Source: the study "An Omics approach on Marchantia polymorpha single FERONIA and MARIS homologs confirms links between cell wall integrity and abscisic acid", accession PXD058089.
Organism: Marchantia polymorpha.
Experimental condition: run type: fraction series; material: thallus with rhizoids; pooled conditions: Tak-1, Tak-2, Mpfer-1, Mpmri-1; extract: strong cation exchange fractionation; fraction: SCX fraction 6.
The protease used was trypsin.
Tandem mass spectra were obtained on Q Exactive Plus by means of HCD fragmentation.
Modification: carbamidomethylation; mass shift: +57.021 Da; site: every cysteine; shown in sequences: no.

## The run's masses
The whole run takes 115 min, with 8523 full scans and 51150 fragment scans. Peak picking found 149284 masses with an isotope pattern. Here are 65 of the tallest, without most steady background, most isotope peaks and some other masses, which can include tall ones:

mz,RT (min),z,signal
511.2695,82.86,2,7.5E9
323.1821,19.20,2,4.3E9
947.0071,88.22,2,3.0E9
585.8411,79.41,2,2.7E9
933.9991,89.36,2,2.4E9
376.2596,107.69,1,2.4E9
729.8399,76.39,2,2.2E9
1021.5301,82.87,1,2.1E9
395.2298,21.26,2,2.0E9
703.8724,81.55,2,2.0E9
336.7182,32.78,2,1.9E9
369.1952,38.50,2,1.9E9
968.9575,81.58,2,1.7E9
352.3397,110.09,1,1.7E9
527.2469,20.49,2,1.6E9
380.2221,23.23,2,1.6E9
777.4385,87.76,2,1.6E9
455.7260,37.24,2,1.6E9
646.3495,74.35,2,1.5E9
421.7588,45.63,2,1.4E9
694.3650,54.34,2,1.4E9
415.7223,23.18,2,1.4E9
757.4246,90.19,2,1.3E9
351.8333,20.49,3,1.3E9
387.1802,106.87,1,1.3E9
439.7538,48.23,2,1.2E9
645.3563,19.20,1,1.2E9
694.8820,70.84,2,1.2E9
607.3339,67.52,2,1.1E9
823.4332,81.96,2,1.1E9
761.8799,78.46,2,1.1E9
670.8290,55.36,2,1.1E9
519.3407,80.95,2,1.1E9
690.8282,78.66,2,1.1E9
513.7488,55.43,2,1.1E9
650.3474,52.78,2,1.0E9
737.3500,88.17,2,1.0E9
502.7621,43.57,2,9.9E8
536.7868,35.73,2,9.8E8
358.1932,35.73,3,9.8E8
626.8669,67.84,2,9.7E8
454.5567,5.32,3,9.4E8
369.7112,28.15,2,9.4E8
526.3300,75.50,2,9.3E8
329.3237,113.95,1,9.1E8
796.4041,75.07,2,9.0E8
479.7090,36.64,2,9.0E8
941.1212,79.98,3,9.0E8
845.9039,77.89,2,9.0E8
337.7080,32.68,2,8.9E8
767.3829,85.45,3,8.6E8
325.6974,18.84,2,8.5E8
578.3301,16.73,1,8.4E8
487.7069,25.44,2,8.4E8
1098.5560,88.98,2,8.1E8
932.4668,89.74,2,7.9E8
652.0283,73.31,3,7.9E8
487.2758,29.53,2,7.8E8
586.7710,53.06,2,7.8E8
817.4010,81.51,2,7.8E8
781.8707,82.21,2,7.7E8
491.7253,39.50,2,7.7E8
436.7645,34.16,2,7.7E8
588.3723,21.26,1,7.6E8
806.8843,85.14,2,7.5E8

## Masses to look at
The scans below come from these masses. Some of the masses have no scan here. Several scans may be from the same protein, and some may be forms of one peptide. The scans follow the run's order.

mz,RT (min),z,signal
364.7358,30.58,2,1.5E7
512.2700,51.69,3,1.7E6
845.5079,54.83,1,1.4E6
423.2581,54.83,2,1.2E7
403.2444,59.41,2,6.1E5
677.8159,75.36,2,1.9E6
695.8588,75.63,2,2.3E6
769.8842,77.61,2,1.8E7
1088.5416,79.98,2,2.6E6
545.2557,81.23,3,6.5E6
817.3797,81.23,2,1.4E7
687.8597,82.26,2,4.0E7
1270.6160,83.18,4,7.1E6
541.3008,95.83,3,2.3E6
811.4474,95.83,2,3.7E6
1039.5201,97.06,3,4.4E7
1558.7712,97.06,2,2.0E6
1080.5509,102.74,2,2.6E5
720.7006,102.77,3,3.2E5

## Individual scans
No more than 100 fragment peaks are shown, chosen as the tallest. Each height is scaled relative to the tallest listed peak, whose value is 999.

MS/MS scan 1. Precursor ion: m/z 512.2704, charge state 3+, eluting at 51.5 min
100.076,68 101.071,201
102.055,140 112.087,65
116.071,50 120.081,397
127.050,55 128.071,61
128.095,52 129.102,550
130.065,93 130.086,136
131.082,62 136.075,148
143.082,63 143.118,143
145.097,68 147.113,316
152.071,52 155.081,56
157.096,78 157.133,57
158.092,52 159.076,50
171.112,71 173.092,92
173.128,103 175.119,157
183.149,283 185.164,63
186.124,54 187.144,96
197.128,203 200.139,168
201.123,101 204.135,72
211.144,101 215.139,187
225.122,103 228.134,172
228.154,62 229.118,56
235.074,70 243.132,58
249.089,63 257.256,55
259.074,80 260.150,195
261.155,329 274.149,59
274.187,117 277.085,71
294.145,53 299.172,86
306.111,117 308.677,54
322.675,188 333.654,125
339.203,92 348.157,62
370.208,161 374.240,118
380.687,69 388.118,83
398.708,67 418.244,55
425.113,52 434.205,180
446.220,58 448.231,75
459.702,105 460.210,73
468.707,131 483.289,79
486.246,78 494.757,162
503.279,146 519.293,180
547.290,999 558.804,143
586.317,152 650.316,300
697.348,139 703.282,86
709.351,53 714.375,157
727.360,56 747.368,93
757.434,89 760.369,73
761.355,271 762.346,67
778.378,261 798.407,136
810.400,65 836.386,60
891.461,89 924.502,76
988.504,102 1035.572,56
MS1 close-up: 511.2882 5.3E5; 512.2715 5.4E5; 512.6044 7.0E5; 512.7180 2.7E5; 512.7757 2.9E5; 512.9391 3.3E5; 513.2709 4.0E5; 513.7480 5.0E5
Candidate: KASM[Oxidation]IPLQM[Oxidation]ELGGK
Conf.: 99%
From: NADP-dependent glyceraldehyde-3-phosphate dehydrogenase (AXG93_3128s1080, A0A176WFT8)
Marked peaks:
mz,ion
147.113,y_1
204.135,y_2
261.155,y_3
131.082,y_3++
374.240,y_4
503.279,y_5
650.316,y_6
778.378,y_7
891.461,y_8
988.504,y_9
494.757,y_9++
200.139,b_2
434.205,b_4
547.290,b_5
274.149,b_5++
322.675,b_6++
757.434,b_7
129.102,y_1-H2O
130.086,y_1-NH3
186.124,y_2-H2O
586.317,y_6-CH4SO
714.375,y_7-CH4SO
760.369,y_7-H2O
761.355,y_7-NH3
380.687,y_7-H2O++
486.246,y_9-NH3++
483.289,b_5-CH4SO
370.208,b_7-H2O++
519.293,a_5
228.134,LGG internal
306.111,ASM[Oxidation] internal
339.203,PLQ internal
348.157,SM[Oxidation]I internal
101.071,Q immonium
102.055,E immonium

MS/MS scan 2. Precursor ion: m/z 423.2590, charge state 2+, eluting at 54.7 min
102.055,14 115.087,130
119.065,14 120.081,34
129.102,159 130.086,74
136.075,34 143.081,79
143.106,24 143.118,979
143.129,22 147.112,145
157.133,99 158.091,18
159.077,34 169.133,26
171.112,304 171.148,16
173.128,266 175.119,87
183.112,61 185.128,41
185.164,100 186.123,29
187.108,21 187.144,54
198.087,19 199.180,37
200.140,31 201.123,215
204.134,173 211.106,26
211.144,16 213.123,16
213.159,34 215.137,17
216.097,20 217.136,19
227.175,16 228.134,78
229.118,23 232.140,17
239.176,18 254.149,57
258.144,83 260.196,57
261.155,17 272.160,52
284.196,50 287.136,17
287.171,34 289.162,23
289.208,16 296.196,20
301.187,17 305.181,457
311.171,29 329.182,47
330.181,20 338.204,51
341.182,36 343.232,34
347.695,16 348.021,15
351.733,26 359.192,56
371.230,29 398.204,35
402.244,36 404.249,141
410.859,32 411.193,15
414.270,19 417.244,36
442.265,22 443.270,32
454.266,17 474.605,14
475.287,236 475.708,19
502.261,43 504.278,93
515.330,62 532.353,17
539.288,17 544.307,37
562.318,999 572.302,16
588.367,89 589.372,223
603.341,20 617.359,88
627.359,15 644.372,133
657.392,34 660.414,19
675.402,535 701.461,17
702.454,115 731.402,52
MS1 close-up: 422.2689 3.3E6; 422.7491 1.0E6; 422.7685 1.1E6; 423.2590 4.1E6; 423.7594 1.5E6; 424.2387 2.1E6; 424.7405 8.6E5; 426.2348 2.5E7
Candidate: GLISAVTGK
Conf.: 99%
From: NADP-dependent glyceraldehyde-3-phosphate dehydrogenase (AXG93_3128s1080, A0A176WFT8)
Marked peaks:
mz,ion
147.112,y_1
204.134,y_2
305.181,y_3
404.249,y_4
475.287,y_5
562.318,y_6
675.402,y_7
338.204,y_7++
171.112,b_2
284.196,b_3
371.230,b_4
442.265,b_5
129.102,y_1-H2O
130.086,y_1-NH3
186.123,y_2-H2O
187.108,y_2-NH3
287.171,y_3-H2O
544.307,y_6-H2O
657.392,y_7-H2O
143.118,a_2
343.232,a_4
414.270,a_5
159.077,SA internal
173.128,IS-CO internal
183.112,IS-H2O internal
199.180,LI-CO internal
201.123,IS internal
227.175,LI internal
254.149,ISA-H2O internal
258.144,SAV internal
272.160,ISA internal
329.182,AVTG internal
359.192,SAVT internal

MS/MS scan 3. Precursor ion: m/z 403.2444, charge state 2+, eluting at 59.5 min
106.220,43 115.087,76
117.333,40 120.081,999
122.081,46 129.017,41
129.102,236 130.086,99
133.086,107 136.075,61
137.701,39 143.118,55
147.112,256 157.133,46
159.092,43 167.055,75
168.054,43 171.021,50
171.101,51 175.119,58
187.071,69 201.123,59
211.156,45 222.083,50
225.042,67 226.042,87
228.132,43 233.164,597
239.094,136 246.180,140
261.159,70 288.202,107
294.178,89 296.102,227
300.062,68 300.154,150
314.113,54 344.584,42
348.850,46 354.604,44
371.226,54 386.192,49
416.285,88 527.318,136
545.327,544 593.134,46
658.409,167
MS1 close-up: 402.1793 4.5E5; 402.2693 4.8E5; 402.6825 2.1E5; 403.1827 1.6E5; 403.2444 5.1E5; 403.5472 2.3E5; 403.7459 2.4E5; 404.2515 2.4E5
Candidate: FIEGLVK
Conf.: 90%
From: NADP-dependent glyceraldehyde-3-phosphate dehydrogenase (AXG93_3128s1080, A0A176WFT8)
Marked peaks:
mz,ion
147.112,y_1
246.180,y_2
416.285,y_4
545.327,y_5
658.409,y_6
261.159,b_2
129.102,y_1-H2O
130.086,y_1-NH3
527.318,y_5-H2O
233.164,a_2
187.071,EG internal
300.154,IEG internal
120.081,F immonium

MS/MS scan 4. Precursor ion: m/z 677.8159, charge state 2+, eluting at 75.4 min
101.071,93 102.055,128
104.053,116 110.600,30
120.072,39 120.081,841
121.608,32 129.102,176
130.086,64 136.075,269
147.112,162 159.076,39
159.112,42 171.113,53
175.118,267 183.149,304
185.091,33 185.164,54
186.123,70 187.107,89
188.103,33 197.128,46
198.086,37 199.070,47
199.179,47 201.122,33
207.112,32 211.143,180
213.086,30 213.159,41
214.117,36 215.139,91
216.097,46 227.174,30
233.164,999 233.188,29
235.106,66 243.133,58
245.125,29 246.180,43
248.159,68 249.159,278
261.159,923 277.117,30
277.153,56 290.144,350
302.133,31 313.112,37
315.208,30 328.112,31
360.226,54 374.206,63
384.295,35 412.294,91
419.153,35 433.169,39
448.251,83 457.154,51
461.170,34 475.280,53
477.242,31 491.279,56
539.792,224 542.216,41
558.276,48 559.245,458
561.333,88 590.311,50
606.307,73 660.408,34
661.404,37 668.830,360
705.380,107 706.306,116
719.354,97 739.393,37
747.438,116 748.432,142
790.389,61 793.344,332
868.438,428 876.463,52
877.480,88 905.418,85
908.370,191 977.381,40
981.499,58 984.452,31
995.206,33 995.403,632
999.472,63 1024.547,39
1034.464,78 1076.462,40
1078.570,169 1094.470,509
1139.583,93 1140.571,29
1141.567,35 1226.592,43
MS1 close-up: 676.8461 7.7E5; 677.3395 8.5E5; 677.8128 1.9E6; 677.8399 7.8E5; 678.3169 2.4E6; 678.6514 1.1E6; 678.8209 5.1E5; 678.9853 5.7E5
Candidate: FLVSDSFPGN[Deamidated]DR
Conf.: 98%
From: NADP-dependent glyceraldehyde-3-phosphate dehydrogenase (AXG93_3128s1080, A0A176WFT8)
Marked peaks:
mz,ion
175.118,y_1
290.144,y_2
559.245,y_5
706.306,y_6
793.344,y_7
908.370,y_8
995.403,y_9
1094.470,y_10
261.159,b_2
360.226,b_3
542.216,y_5-NH3
1076.462,y_10-H2O
233.164,a_2
159.112,VS-CO internal
185.164,LV-CO internal
187.107,VS internal
207.112,SF-CO internal
213.159,LV internal
235.106,SF internal
302.133,VSD internal
120.081,F immonium

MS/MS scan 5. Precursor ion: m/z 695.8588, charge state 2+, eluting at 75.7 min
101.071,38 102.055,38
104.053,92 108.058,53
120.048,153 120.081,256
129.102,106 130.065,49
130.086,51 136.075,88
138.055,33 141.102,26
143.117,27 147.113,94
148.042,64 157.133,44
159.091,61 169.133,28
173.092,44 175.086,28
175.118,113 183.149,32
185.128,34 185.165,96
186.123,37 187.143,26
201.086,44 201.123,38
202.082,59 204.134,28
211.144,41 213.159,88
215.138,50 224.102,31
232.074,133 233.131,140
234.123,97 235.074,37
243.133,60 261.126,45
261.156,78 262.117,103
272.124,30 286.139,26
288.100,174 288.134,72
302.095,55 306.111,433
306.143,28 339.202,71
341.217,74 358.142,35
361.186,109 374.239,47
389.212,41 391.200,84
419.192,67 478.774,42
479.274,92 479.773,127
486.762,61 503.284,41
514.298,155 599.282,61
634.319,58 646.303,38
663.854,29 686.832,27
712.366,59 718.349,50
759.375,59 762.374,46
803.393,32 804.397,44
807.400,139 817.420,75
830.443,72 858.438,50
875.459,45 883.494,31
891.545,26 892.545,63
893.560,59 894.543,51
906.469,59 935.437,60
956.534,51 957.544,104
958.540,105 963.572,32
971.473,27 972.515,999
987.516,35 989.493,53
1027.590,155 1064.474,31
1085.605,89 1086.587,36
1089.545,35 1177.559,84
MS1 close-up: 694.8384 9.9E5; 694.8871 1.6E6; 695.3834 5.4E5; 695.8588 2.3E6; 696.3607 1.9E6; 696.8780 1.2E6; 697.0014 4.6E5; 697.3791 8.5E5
Compared with scan 1, the neutral mass is about 144.09 Da lighter. Recurring here: that scan's y_1, y_2, y_3, y_4 and y_5.
Candidate: ASM[Oxidation]IPLQMELGGK
Conf.: 99%
From: NADP-dependent glyceraldehyde-3-phosphate dehydrogenase (AXG93_3128s1080, A0A176WFT8)
Marked peaks:
mz,ion
147.113,y_1
204.134,y_2
261.156,y_3
374.239,y_4
503.284,y_5
634.319,y_6
762.374,y_7
875.459,y_8
972.515,y_9
486.762,y_9++
1085.605,y_10
306.111,b_3
419.192,b_4
129.102,y_1-H2O
130.086,y_1-NH3
186.123,y_2-H2O
858.438,y_8-NH3
288.100,b_3-H2O
391.200,a_4
663.854,precursor-CH4SO++
339.202,PLQ internal
599.282,PLQME internal
712.366,PLQMEL internal
101.071,Q immonium
102.055,E immonium
104.053,M immonium

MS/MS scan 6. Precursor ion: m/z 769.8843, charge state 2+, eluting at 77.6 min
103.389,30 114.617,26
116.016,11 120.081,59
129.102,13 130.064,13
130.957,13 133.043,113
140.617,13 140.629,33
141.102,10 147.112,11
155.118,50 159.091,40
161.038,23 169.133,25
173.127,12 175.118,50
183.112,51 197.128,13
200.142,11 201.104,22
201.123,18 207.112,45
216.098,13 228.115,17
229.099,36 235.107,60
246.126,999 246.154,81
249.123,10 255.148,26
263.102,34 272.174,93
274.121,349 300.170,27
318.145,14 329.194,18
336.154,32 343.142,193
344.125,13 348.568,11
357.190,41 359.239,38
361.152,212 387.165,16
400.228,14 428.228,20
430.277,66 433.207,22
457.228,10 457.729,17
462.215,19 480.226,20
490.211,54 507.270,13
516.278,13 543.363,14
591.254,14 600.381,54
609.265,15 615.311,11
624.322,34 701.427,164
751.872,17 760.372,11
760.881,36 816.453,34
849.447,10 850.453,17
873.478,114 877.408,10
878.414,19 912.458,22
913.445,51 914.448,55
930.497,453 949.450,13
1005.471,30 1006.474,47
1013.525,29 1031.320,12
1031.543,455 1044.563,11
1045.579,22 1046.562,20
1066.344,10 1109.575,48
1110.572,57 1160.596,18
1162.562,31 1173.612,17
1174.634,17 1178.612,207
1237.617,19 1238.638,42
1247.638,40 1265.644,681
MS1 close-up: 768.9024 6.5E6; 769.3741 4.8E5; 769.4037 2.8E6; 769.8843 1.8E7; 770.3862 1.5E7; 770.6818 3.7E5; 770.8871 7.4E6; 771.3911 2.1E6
Candidate: CISFTGGDTGIAIAR
Conf.: 99%
From: NADP-dependent glyceraldehyde-3-phosphate dehydrogenase (AXG93_3128s1080, A0A176WFT8)
Marked peaks:
mz,ion
175.118,y_1
246.154,y_2
359.239,y_3
430.277,y_4
543.363,y_5
600.381,y_6
701.427,y_7
816.453,y_8
873.478,y_9
930.497,y_10
1031.543,y_11
516.278,y_11++
1178.612,y_12
1265.644,y_13
274.121,b_2
361.152,b_3
609.265,b_5
1013.525,y_11-H2O
507.270,y_11-H2O++
1160.596,y_12-H2O
1247.638,y_13-H2O
624.322,y_13-H2O++
343.142,b_3-H2O
490.211,b_4-H2O
591.254,b_5-H2O
133.043,a_1
246.126,a_2
760.881,precursor-H2O++
173.127,IS-CO internal
183.112,IS-H2O internal
201.123,IS internal
207.112,SF-CO internal
216.098,TGG internal
235.107,SF internal
249.123,FT internal
318.145,SFT-H2O internal
336.154,SFT internal
120.081,F immonium

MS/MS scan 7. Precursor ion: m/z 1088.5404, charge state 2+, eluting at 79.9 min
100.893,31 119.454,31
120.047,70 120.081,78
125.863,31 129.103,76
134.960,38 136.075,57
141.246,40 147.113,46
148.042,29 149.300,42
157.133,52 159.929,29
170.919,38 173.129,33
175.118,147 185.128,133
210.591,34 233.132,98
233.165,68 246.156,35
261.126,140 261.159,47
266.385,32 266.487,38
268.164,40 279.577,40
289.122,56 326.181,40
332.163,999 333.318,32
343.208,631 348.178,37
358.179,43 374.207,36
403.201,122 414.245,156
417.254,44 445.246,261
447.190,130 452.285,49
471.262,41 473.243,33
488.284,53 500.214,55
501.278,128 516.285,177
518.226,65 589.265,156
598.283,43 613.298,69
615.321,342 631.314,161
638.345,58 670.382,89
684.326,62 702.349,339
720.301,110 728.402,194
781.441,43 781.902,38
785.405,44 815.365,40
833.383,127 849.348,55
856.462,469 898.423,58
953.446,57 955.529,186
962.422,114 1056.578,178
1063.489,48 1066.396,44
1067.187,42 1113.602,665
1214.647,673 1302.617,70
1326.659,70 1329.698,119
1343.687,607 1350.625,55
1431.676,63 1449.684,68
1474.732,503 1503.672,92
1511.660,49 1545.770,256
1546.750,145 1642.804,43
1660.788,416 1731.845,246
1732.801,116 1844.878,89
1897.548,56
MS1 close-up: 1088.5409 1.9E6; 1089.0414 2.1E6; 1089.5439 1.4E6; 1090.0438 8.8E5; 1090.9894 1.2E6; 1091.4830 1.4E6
Candidate: AIM[Oxidation]IADAMETGTVQINSAPAR
Conf.: 99%
From: NADP-dependent glyceraldehyde-3-phosphate dehydrogenase (AXG93_3128s1080, A0A176WFT8)
Marked peaks:
mz,ion
175.118,y_1
246.156,y_2
343.208,y_3
414.245,y_4
501.278,y_5
615.321,y_6
728.402,y_7
856.462,y_8
955.529,y_9
1056.578,y_10
1113.602,y_11
1214.647,y_12
1343.687,y_13
1474.732,y_14
1545.770,y_15
1660.788,y_16
1731.845,y_17
185.128,b_2
332.163,b_3
445.246,b_4
516.285,b_5
631.314,b_6
702.349,b_7
833.383,b_8
962.422,b_9
1063.489,b_10
326.181,y_3-NH3
1326.659,y_13-NH3
268.164,b_3-CH4SO
452.285,b_5-CH4SO
613.298,b_6-H2O
638.345,b_7-CH4SO
1302.617,b_13-H2O
157.133,a_2
417.254,a_4
233.132,IM[Oxidation]-CO internal
261.126,IM[Oxidation] internal
374.207,IM[Oxidation]I internal
447.190,M[Oxidation]IAD internal

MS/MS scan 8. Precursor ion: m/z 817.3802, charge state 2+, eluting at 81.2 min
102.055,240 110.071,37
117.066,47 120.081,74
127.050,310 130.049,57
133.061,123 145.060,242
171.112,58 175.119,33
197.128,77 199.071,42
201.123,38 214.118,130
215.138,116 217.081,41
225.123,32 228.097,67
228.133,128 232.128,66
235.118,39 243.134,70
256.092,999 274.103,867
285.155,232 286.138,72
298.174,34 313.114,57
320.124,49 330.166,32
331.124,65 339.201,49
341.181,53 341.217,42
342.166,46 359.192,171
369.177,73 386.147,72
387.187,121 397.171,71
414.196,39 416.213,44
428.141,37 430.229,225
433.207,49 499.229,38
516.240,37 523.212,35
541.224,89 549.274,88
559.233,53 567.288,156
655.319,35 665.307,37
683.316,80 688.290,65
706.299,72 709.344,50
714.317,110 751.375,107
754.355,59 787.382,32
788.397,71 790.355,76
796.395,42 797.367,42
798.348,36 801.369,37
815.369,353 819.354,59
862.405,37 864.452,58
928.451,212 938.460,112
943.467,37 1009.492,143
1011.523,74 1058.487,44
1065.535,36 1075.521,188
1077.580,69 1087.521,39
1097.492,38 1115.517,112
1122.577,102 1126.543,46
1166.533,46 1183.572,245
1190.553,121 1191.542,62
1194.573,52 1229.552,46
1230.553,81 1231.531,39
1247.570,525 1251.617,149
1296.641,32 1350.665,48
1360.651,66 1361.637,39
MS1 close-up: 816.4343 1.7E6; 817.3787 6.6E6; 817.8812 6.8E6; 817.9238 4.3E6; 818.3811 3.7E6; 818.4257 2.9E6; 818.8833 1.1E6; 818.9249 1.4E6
Candidate: GSEIGDFLTM[Oxidation]HPTVN
Conf.: 99%
From: NADP-dependent glyceraldehyde-3-phosphate dehydrogenase (AXG93_3128s1080, A0A176WFT8)
Marked peaks:
mz,ion
133.061,y_1
232.128,y_2
430.229,y_4
567.288,y_5
714.317,y_6
815.369,y_7
928.451,y_8
1075.521,y_9
1190.553,y_10
1247.570,y_11
1360.651,y_12
145.060,b_2
274.103,b_3
387.187,b_4
559.233,b_6
706.299,b_7
214.118,y_2-H2O
549.274,y_5-H2O
751.375,y_7-CH4SO
797.367,y_7-H2O
798.348,y_7-NH3
864.452,y_8-CH4SO
1011.523,y_9-CH4SO
1058.487,y_9-NH3
1126.543,y_10-CH4SO
1183.572,y_11-CH4SO
1229.552,y_11-H2O
1230.553,y_11-NH3
127.050,b_2-H2O
256.092,b_3-H2O
369.177,b_4-H2O
541.224,b_6-H2O
688.290,b_7-H2O
801.369,b_8-H2O
117.066,a_2
359.192,a_4
171.112,IG internal
197.128,LT-H2O internal
199.071,SE-H2O internal
201.123,TV internal
215.138,LT internal
217.081,SE internal
225.123,EI-H2O internal
235.118,HP internal
243.134,EI internal
286.138,IGD internal
298.174,PTV internal
320.124,GDF internal
330.166,SEI internal
386.147,TM[Oxidation]H internal
433.207,IGDF internal
499.229,LTM[Oxidation]H internal
102.055,E immonium
110.071,H immonium
120.081,F immonium

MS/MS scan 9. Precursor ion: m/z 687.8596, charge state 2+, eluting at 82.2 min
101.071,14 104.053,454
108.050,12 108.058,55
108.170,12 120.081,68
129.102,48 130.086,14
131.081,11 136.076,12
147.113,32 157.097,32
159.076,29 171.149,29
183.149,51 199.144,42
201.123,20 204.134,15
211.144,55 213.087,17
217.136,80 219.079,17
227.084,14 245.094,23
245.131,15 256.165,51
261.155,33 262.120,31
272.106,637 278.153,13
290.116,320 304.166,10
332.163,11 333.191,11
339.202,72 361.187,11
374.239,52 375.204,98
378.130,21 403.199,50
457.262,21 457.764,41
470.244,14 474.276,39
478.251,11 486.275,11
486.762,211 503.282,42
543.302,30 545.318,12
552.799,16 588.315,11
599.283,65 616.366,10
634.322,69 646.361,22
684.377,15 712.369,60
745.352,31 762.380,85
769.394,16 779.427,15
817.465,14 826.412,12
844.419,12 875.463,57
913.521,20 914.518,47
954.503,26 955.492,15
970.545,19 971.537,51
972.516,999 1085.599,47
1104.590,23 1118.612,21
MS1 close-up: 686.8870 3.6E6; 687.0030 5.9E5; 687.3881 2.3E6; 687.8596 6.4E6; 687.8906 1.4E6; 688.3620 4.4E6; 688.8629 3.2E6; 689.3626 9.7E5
Compared with scan 5, the neutral mass is about 16.00 Da lighter. Shared peaks include that scan's y_4, y_5, y_6, y_7, y_8, y_9, y_9++ and y_10. Moved by the same mass: that scan's b_3 to 290.116, b_4 to 403.199.
Candidate: ASMIPLQMELGGK
Conf.: 99%
From: NADP-dependent glyceraldehyde-3-phosphate dehydrogenase (AXG93_3128s1080, A0A176WFT8)
Marked peaks:
mz,ion
147.113,y_1
204.134,y_2
261.155,y_3
374.239,y_4
503.282,y_5
634.322,y_6
762.380,y_7
875.463,y_8
972.516,y_9
486.762,y_9++
1085.599,y_10
543.302,y_10++
159.076,b_2
290.116,b_3
403.199,b_4
129.102,y_1-H2O
130.086,y_1-NH3
745.352,y_7-NH3
954.503,y_9-H2O
955.492,y_9-NH3
478.251,y_9-NH3++
272.106,b_3-H2O
131.081,a_2
262.120,a_3
375.204,a_4
183.149,IP-CO internal
211.144,IP internal
217.136,MI-CO internal
219.079,SM internal
245.131,MI internal
332.163,SMI internal
339.202,PLQ internal
470.244,PLQM internal
599.283,PLQME internal
712.369,PLQMEL internal
101.071,Q immonium
104.053,M immonium
Likely interfering peptide: GVVFGPGLTAPVMK/2 at m/z 686.89, with b_2 157.097, b_3 256.165, y_2 278.153, y_4 474.276, y_6 646.361, y_9 913.521

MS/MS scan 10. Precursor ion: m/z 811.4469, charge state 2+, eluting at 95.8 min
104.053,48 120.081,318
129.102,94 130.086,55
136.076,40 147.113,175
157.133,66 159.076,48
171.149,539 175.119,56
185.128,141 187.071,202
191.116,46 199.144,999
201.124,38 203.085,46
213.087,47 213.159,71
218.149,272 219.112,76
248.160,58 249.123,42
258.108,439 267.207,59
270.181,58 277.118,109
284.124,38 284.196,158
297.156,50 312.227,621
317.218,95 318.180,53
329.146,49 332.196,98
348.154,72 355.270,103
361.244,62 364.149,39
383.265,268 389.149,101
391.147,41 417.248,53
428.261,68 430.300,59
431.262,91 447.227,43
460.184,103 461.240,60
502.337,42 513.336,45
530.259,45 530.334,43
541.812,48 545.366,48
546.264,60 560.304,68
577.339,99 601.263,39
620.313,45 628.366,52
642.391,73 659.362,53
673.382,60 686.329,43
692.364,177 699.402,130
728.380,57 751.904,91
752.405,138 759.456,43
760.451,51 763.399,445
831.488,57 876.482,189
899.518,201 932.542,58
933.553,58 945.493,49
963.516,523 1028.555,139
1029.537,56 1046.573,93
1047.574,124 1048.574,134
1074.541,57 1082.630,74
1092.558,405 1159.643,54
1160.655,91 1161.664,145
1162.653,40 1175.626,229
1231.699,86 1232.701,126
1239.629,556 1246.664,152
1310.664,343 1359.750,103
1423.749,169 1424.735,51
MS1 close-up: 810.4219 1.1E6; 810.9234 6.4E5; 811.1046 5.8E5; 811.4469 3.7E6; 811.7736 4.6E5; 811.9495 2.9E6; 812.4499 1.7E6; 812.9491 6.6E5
Candidate: VVLAFESIADM[Oxidation]LVAK
Conf.: 99%
From: NADP-dependent glyceraldehyde-3-phosphate dehydrogenase (AXG93_3128s1080, A0A176WFT8)
Marked peaks:
mz,ion
147.113,y_1
218.149,y_2
317.218,y_3
430.300,y_4
577.339,y_5
692.364,y_6
763.399,y_7
876.482,y_8
963.516,y_9
1092.558,y_10
1239.629,y_11
620.313,y_11++
1310.664,y_12
1423.749,y_13
199.144,b_2
312.227,b_3
383.265,b_4
530.334,b_5
129.102,y_1-H2O
130.086,y_1-NH3
201.124,y_2-NH3
513.336,y_5-CH4SO
628.366,y_6-CH4SO
699.402,y_7-CH4SO
899.518,y_9-CH4SO
1028.555,y_10-CH4SO
1074.541,y_10-H2O
1175.626,y_11-CH4SO
1246.664,y_12-CH4SO
1359.750,y_13-CH4SO
171.149,a_2
355.270,a_4
502.337,a_5
157.133,LA-CO internal
185.128,LA internal
191.116,AF-CO internal
213.159,VL internal
219.112,AF internal
249.123,FE-CO internal
277.118,FE internal
284.196,VLA internal
332.196,LAF internal
348.154,AFE internal
364.149,FES internal
431.262,VLAF internal
461.240,LAFE internal
104.053,M immonium
120.081,F immonium
Likely interfering peptide: DAAMALDTAVDALITK/2 at m/z 809.92, with b_2 187.071, y_2 248.160, b_3 258.108, y_3 361.244, b_4 389.149, b_5 460.184, y_5 545.366, y_7 759.456, y_10 1046.573

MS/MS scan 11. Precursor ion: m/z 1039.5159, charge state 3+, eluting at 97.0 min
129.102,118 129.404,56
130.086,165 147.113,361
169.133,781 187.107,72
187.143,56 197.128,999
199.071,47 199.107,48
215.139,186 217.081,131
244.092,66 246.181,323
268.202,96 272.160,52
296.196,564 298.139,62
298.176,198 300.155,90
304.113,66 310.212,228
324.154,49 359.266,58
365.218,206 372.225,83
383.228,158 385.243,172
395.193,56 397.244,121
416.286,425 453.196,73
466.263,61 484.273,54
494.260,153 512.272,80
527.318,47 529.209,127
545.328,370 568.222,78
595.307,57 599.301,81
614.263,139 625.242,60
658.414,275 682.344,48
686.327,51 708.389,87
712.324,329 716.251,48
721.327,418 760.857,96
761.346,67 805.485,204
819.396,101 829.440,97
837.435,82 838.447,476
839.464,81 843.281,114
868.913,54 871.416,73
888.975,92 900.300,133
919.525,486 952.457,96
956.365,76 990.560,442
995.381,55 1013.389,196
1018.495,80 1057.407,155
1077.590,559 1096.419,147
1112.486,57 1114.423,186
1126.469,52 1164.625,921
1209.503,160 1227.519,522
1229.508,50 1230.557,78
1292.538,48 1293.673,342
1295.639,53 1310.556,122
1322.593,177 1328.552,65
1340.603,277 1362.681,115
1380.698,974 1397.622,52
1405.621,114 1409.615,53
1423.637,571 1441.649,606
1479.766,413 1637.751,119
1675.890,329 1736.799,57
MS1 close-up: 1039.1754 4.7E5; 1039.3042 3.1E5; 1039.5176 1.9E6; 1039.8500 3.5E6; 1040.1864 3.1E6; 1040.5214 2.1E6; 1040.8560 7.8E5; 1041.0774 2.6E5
Compared with scan 3, this peptide measures about 2311.05 Da heavier. Recurring here: scan 3's y_1, y_2, y_4, y_5 and y_6.
Candidate: LTIGPPEEDCDITPVVSESSANFIEGLVK
Conf.: 99%
From: NADP-dependent glyceraldehyde-3-phosphate dehydrogenase (AXG93_3128s1080, A0A176WFT8)
Marked peaks:
mz,ion
147.113,y_1
246.181,y_2
359.266,y_3
416.286,y_4
545.328,y_5
658.414,y_6
805.485,y_7
919.525,y_8
990.560,y_9
1077.590,y_10
1164.625,y_11
1293.673,y_12
1380.698,y_13
1479.766,y_14
1675.890,y_16
838.447,y_16++
888.975,y_17++
215.139,b_2
385.243,b_4
708.389,b_7
837.435,b_8
952.457,b_9
1112.486,b_10
1227.519,b_11
1340.603,b_12
1441.649,b_13
129.102,y_1-H2O
130.086,y_1-NH3
527.318,y_5-H2O
1362.681,y_13-H2O
682.344,y_13-NH3++
829.440,y_16-H2O++
197.128,b_2-H2O
310.212,b_3-H2O
1209.503,b_11-H2O
1322.593,b_12-H2O
1423.637,b_13-H2O
187.143,a_2
187.107,VS internal
199.071,SE-H2O internal
199.107,TP internal
217.081,SE internal
272.160,TIG internal
296.196,PVV internal
298.176,TPV internal
300.155,IEG internal
304.113,SES internal
324.154,PPE internal
365.218,IGPP internal
383.228,PVVS internal
397.244,TPVV internal
453.196,PPEE internal
512.272,PVVSE internal
568.222,PPEED internal
599.301,PVVSES internal

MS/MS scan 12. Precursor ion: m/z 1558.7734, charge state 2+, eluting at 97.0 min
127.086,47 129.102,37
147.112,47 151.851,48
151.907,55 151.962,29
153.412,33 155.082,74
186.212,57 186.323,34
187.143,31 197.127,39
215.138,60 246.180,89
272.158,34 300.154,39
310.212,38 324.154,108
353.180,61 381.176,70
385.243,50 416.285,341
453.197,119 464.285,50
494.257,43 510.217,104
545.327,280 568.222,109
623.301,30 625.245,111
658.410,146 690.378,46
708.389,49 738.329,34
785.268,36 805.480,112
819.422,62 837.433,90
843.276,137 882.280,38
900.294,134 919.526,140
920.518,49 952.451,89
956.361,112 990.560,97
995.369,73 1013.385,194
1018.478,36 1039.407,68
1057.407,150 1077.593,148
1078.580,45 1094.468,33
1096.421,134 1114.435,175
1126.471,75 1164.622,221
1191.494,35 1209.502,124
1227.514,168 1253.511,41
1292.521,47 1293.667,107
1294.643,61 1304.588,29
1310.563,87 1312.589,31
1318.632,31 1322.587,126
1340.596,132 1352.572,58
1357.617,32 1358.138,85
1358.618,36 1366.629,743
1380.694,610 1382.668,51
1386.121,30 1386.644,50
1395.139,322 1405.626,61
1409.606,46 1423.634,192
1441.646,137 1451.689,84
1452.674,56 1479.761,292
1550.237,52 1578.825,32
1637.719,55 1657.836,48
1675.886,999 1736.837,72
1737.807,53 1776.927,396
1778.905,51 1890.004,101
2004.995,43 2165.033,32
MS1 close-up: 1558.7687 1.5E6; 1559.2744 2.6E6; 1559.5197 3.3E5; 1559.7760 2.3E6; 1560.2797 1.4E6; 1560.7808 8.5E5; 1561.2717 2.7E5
The same neutral mass as scan 11, at another charge and at about the same time. Shared peaks include scan 11's y_8, y_9, y_10, y_11, y_12, y_13, y_14 and y_16.
Candidate: LTIGPPEEDCDITPVVSESSANFIEGLVK
Conf.: 99%
From: NADP-dependent glyceraldehyde-3-phosphate dehydrogenase (AXG93_3128s1080, A0A176WFT8)
Marked peaks:
mz,ion
147.112,y_1
246.180,y_2
416.285,y_4
545.327,y_5
658.410,y_6
805.480,y_7
919.526,y_8
990.560,y_9
1077.593,y_10
1164.622,y_11
1293.667,y_12
1380.694,y_13
1479.761,y_14
1578.825,y_15
1675.886,y_16
1776.927,y_17
1890.004,y_18
1451.689,y_27++
215.138,b_2
385.243,b_4
708.389,b_7
837.433,b_8
952.451,b_9
1227.514,b_11
1340.596,b_12
1441.646,b_13
1736.837,b_16
129.102,y_1-H2O
1358.138,y_25-NH3++
1386.644,y_26-NH3++
197.127,b_2-H2O
310.212,b_3-H2O
464.285,b_5-H2O
690.378,b_7-H2O
819.422,b_8-H2O
1094.468,b_10-H2O
1209.502,b_11-H2O
1322.587,b_12-H2O
1423.634,b_13-H2O
187.143,a_2
1550.237,precursor-NH3++
127.086,GP-CO internal
155.082,GP internal
272.158,TIG internal
300.154,IEG internal
324.154,PPE internal
381.176,GPPE internal
453.197,PPEE internal
568.222,PPEED internal

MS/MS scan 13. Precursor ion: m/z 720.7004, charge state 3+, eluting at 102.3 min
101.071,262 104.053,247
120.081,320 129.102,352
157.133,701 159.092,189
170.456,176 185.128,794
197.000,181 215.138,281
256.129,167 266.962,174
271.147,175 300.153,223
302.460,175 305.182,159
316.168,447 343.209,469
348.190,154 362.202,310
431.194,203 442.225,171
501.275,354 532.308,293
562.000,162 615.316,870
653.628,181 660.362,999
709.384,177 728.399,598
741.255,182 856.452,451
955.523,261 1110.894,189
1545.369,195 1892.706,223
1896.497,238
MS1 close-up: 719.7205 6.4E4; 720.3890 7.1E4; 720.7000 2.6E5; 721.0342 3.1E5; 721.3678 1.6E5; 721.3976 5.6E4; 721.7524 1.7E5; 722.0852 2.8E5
Against scan 7, the neutral mass is about 15.99 Da lighter. The peaks in common include scan 7's b_2, y_3, y_5, y_7, y_8 and y_9. Shifted by that mass: that scan's b_3 to 316.168, b_6 to 615.316.
Candidate: AIMIADAMETGTVQINSAPAR
Conf.: 90%
From: NADP-dependent glyceraldehyde-3-phosphate dehydrogenase (AXG93_3128s1080, A0A176WFT8)
Marked peaks:
mz,ion
343.209,y_3
501.275,y_5
728.399,y_7
856.452,y_8
955.523,y_9
185.128,b_2
316.168,b_3
615.316,b_6
157.133,a_2
256.129,SAP internal
300.153,IAD internal
431.194,MIAD internal
101.071,Q immonium
104.053,M immonium

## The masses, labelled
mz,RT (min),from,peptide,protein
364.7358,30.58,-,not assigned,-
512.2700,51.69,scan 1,KASM[Oxidation]IPLQM[Oxidation]ELGGK,NADP-dependent glyceraldehyde-3-phosphate dehydrogenase (A0A176WFT8)
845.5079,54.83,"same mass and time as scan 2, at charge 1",GLISAVTGK,NADP-dependent glyceraldehyde-3-phosphate dehydrogenase (A0A176WFT8)
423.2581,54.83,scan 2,GLISAVTGK,NADP-dependent glyceraldehyde-3-phosphate dehydrogenase (A0A176WFT8)
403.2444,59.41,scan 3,FIEGLVK,NADP-dependent glyceraldehyde-3-phosphate dehydrogenase (A0A176WFT8)
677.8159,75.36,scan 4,FLVSDSFPGN[Deamidated]DR,NADP-dependent glyceraldehyde-3-phosphate dehydrogenase (A0A176WFT8)
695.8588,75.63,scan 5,ASM[Oxidation]IPLQMELGGK,NADP-dependent glyceraldehyde-3-phosphate dehydrogenase (A0A176WFT8)
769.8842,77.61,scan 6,CISFTGGDTGIAIAR,NADP-dependent glyceraldehyde-3-phosphate dehydrogenase (A0A176WFT8)
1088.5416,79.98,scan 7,AIM[Oxidation]IADAMETGTVQINSAPAR,NADP-dependent glyceraldehyde-3-phosphate dehydrogenase (A0A176WFT8)
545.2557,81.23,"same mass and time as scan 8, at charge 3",GSEIGDFLTM[Oxidation]HPTVN,NADP-dependent glyceraldehyde-3-phosphate dehydrogenase (A0A176WFT8)
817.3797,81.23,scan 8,GSEIGDFLTM[Oxidation]HPTVN,NADP-dependent glyceraldehyde-3-phosphate dehydrogenase (A0A176WFT8)
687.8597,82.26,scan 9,ASMIPLQMELGGK,NADP-dependent glyceraldehyde-3-phosphate dehydrogenase (A0A176WFT8)
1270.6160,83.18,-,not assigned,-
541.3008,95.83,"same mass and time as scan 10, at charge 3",VVLAFESIADM[Oxidation]LVAK,NADP-dependent glyceraldehyde-3-phosphate dehydrogenase (A0A176WFT8)
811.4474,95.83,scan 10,VVLAFESIADM[Oxidation]LVAK,NADP-dependent glyceraldehyde-3-phosphate dehydrogenase (A0A176WFT8)
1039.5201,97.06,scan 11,LTIGPPEEDCDITPVVSESSANFIEGLVK,NADP-dependent glyceraldehyde-3-phosphate dehydrogenase (A0A176WFT8)
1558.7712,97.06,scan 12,LTIGPPEEDCDITPVVSESSANFIEGLVK,NADP-dependent glyceraldehyde-3-phosphate dehydrogenase (A0A176WFT8)
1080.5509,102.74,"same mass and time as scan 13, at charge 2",AIMIADAMETGTVQINSAPAR,NADP-dependent glyceraldehyde-3-phosphate dehydrogenase (A0A176WFT8)
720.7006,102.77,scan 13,AIMIADAMETGTVQINSAPAR,NADP-dependent glyceraldehyde-3-phosphate dehydrogenase (A0A176WFT8)

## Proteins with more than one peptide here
- Scans 1, 2, 3, 4, 5, 6, 7, 8, 9, 10, 11, 12 and 13: 10 peptides of NADP-dependent glyceraldehyde-3-phosphate dehydrogenase (AXG93_3128s1080, A0A176WFT8). These scans cover residues 137-148, 216-268, 303-317, 325-353 and 431-451 of its 661 residues.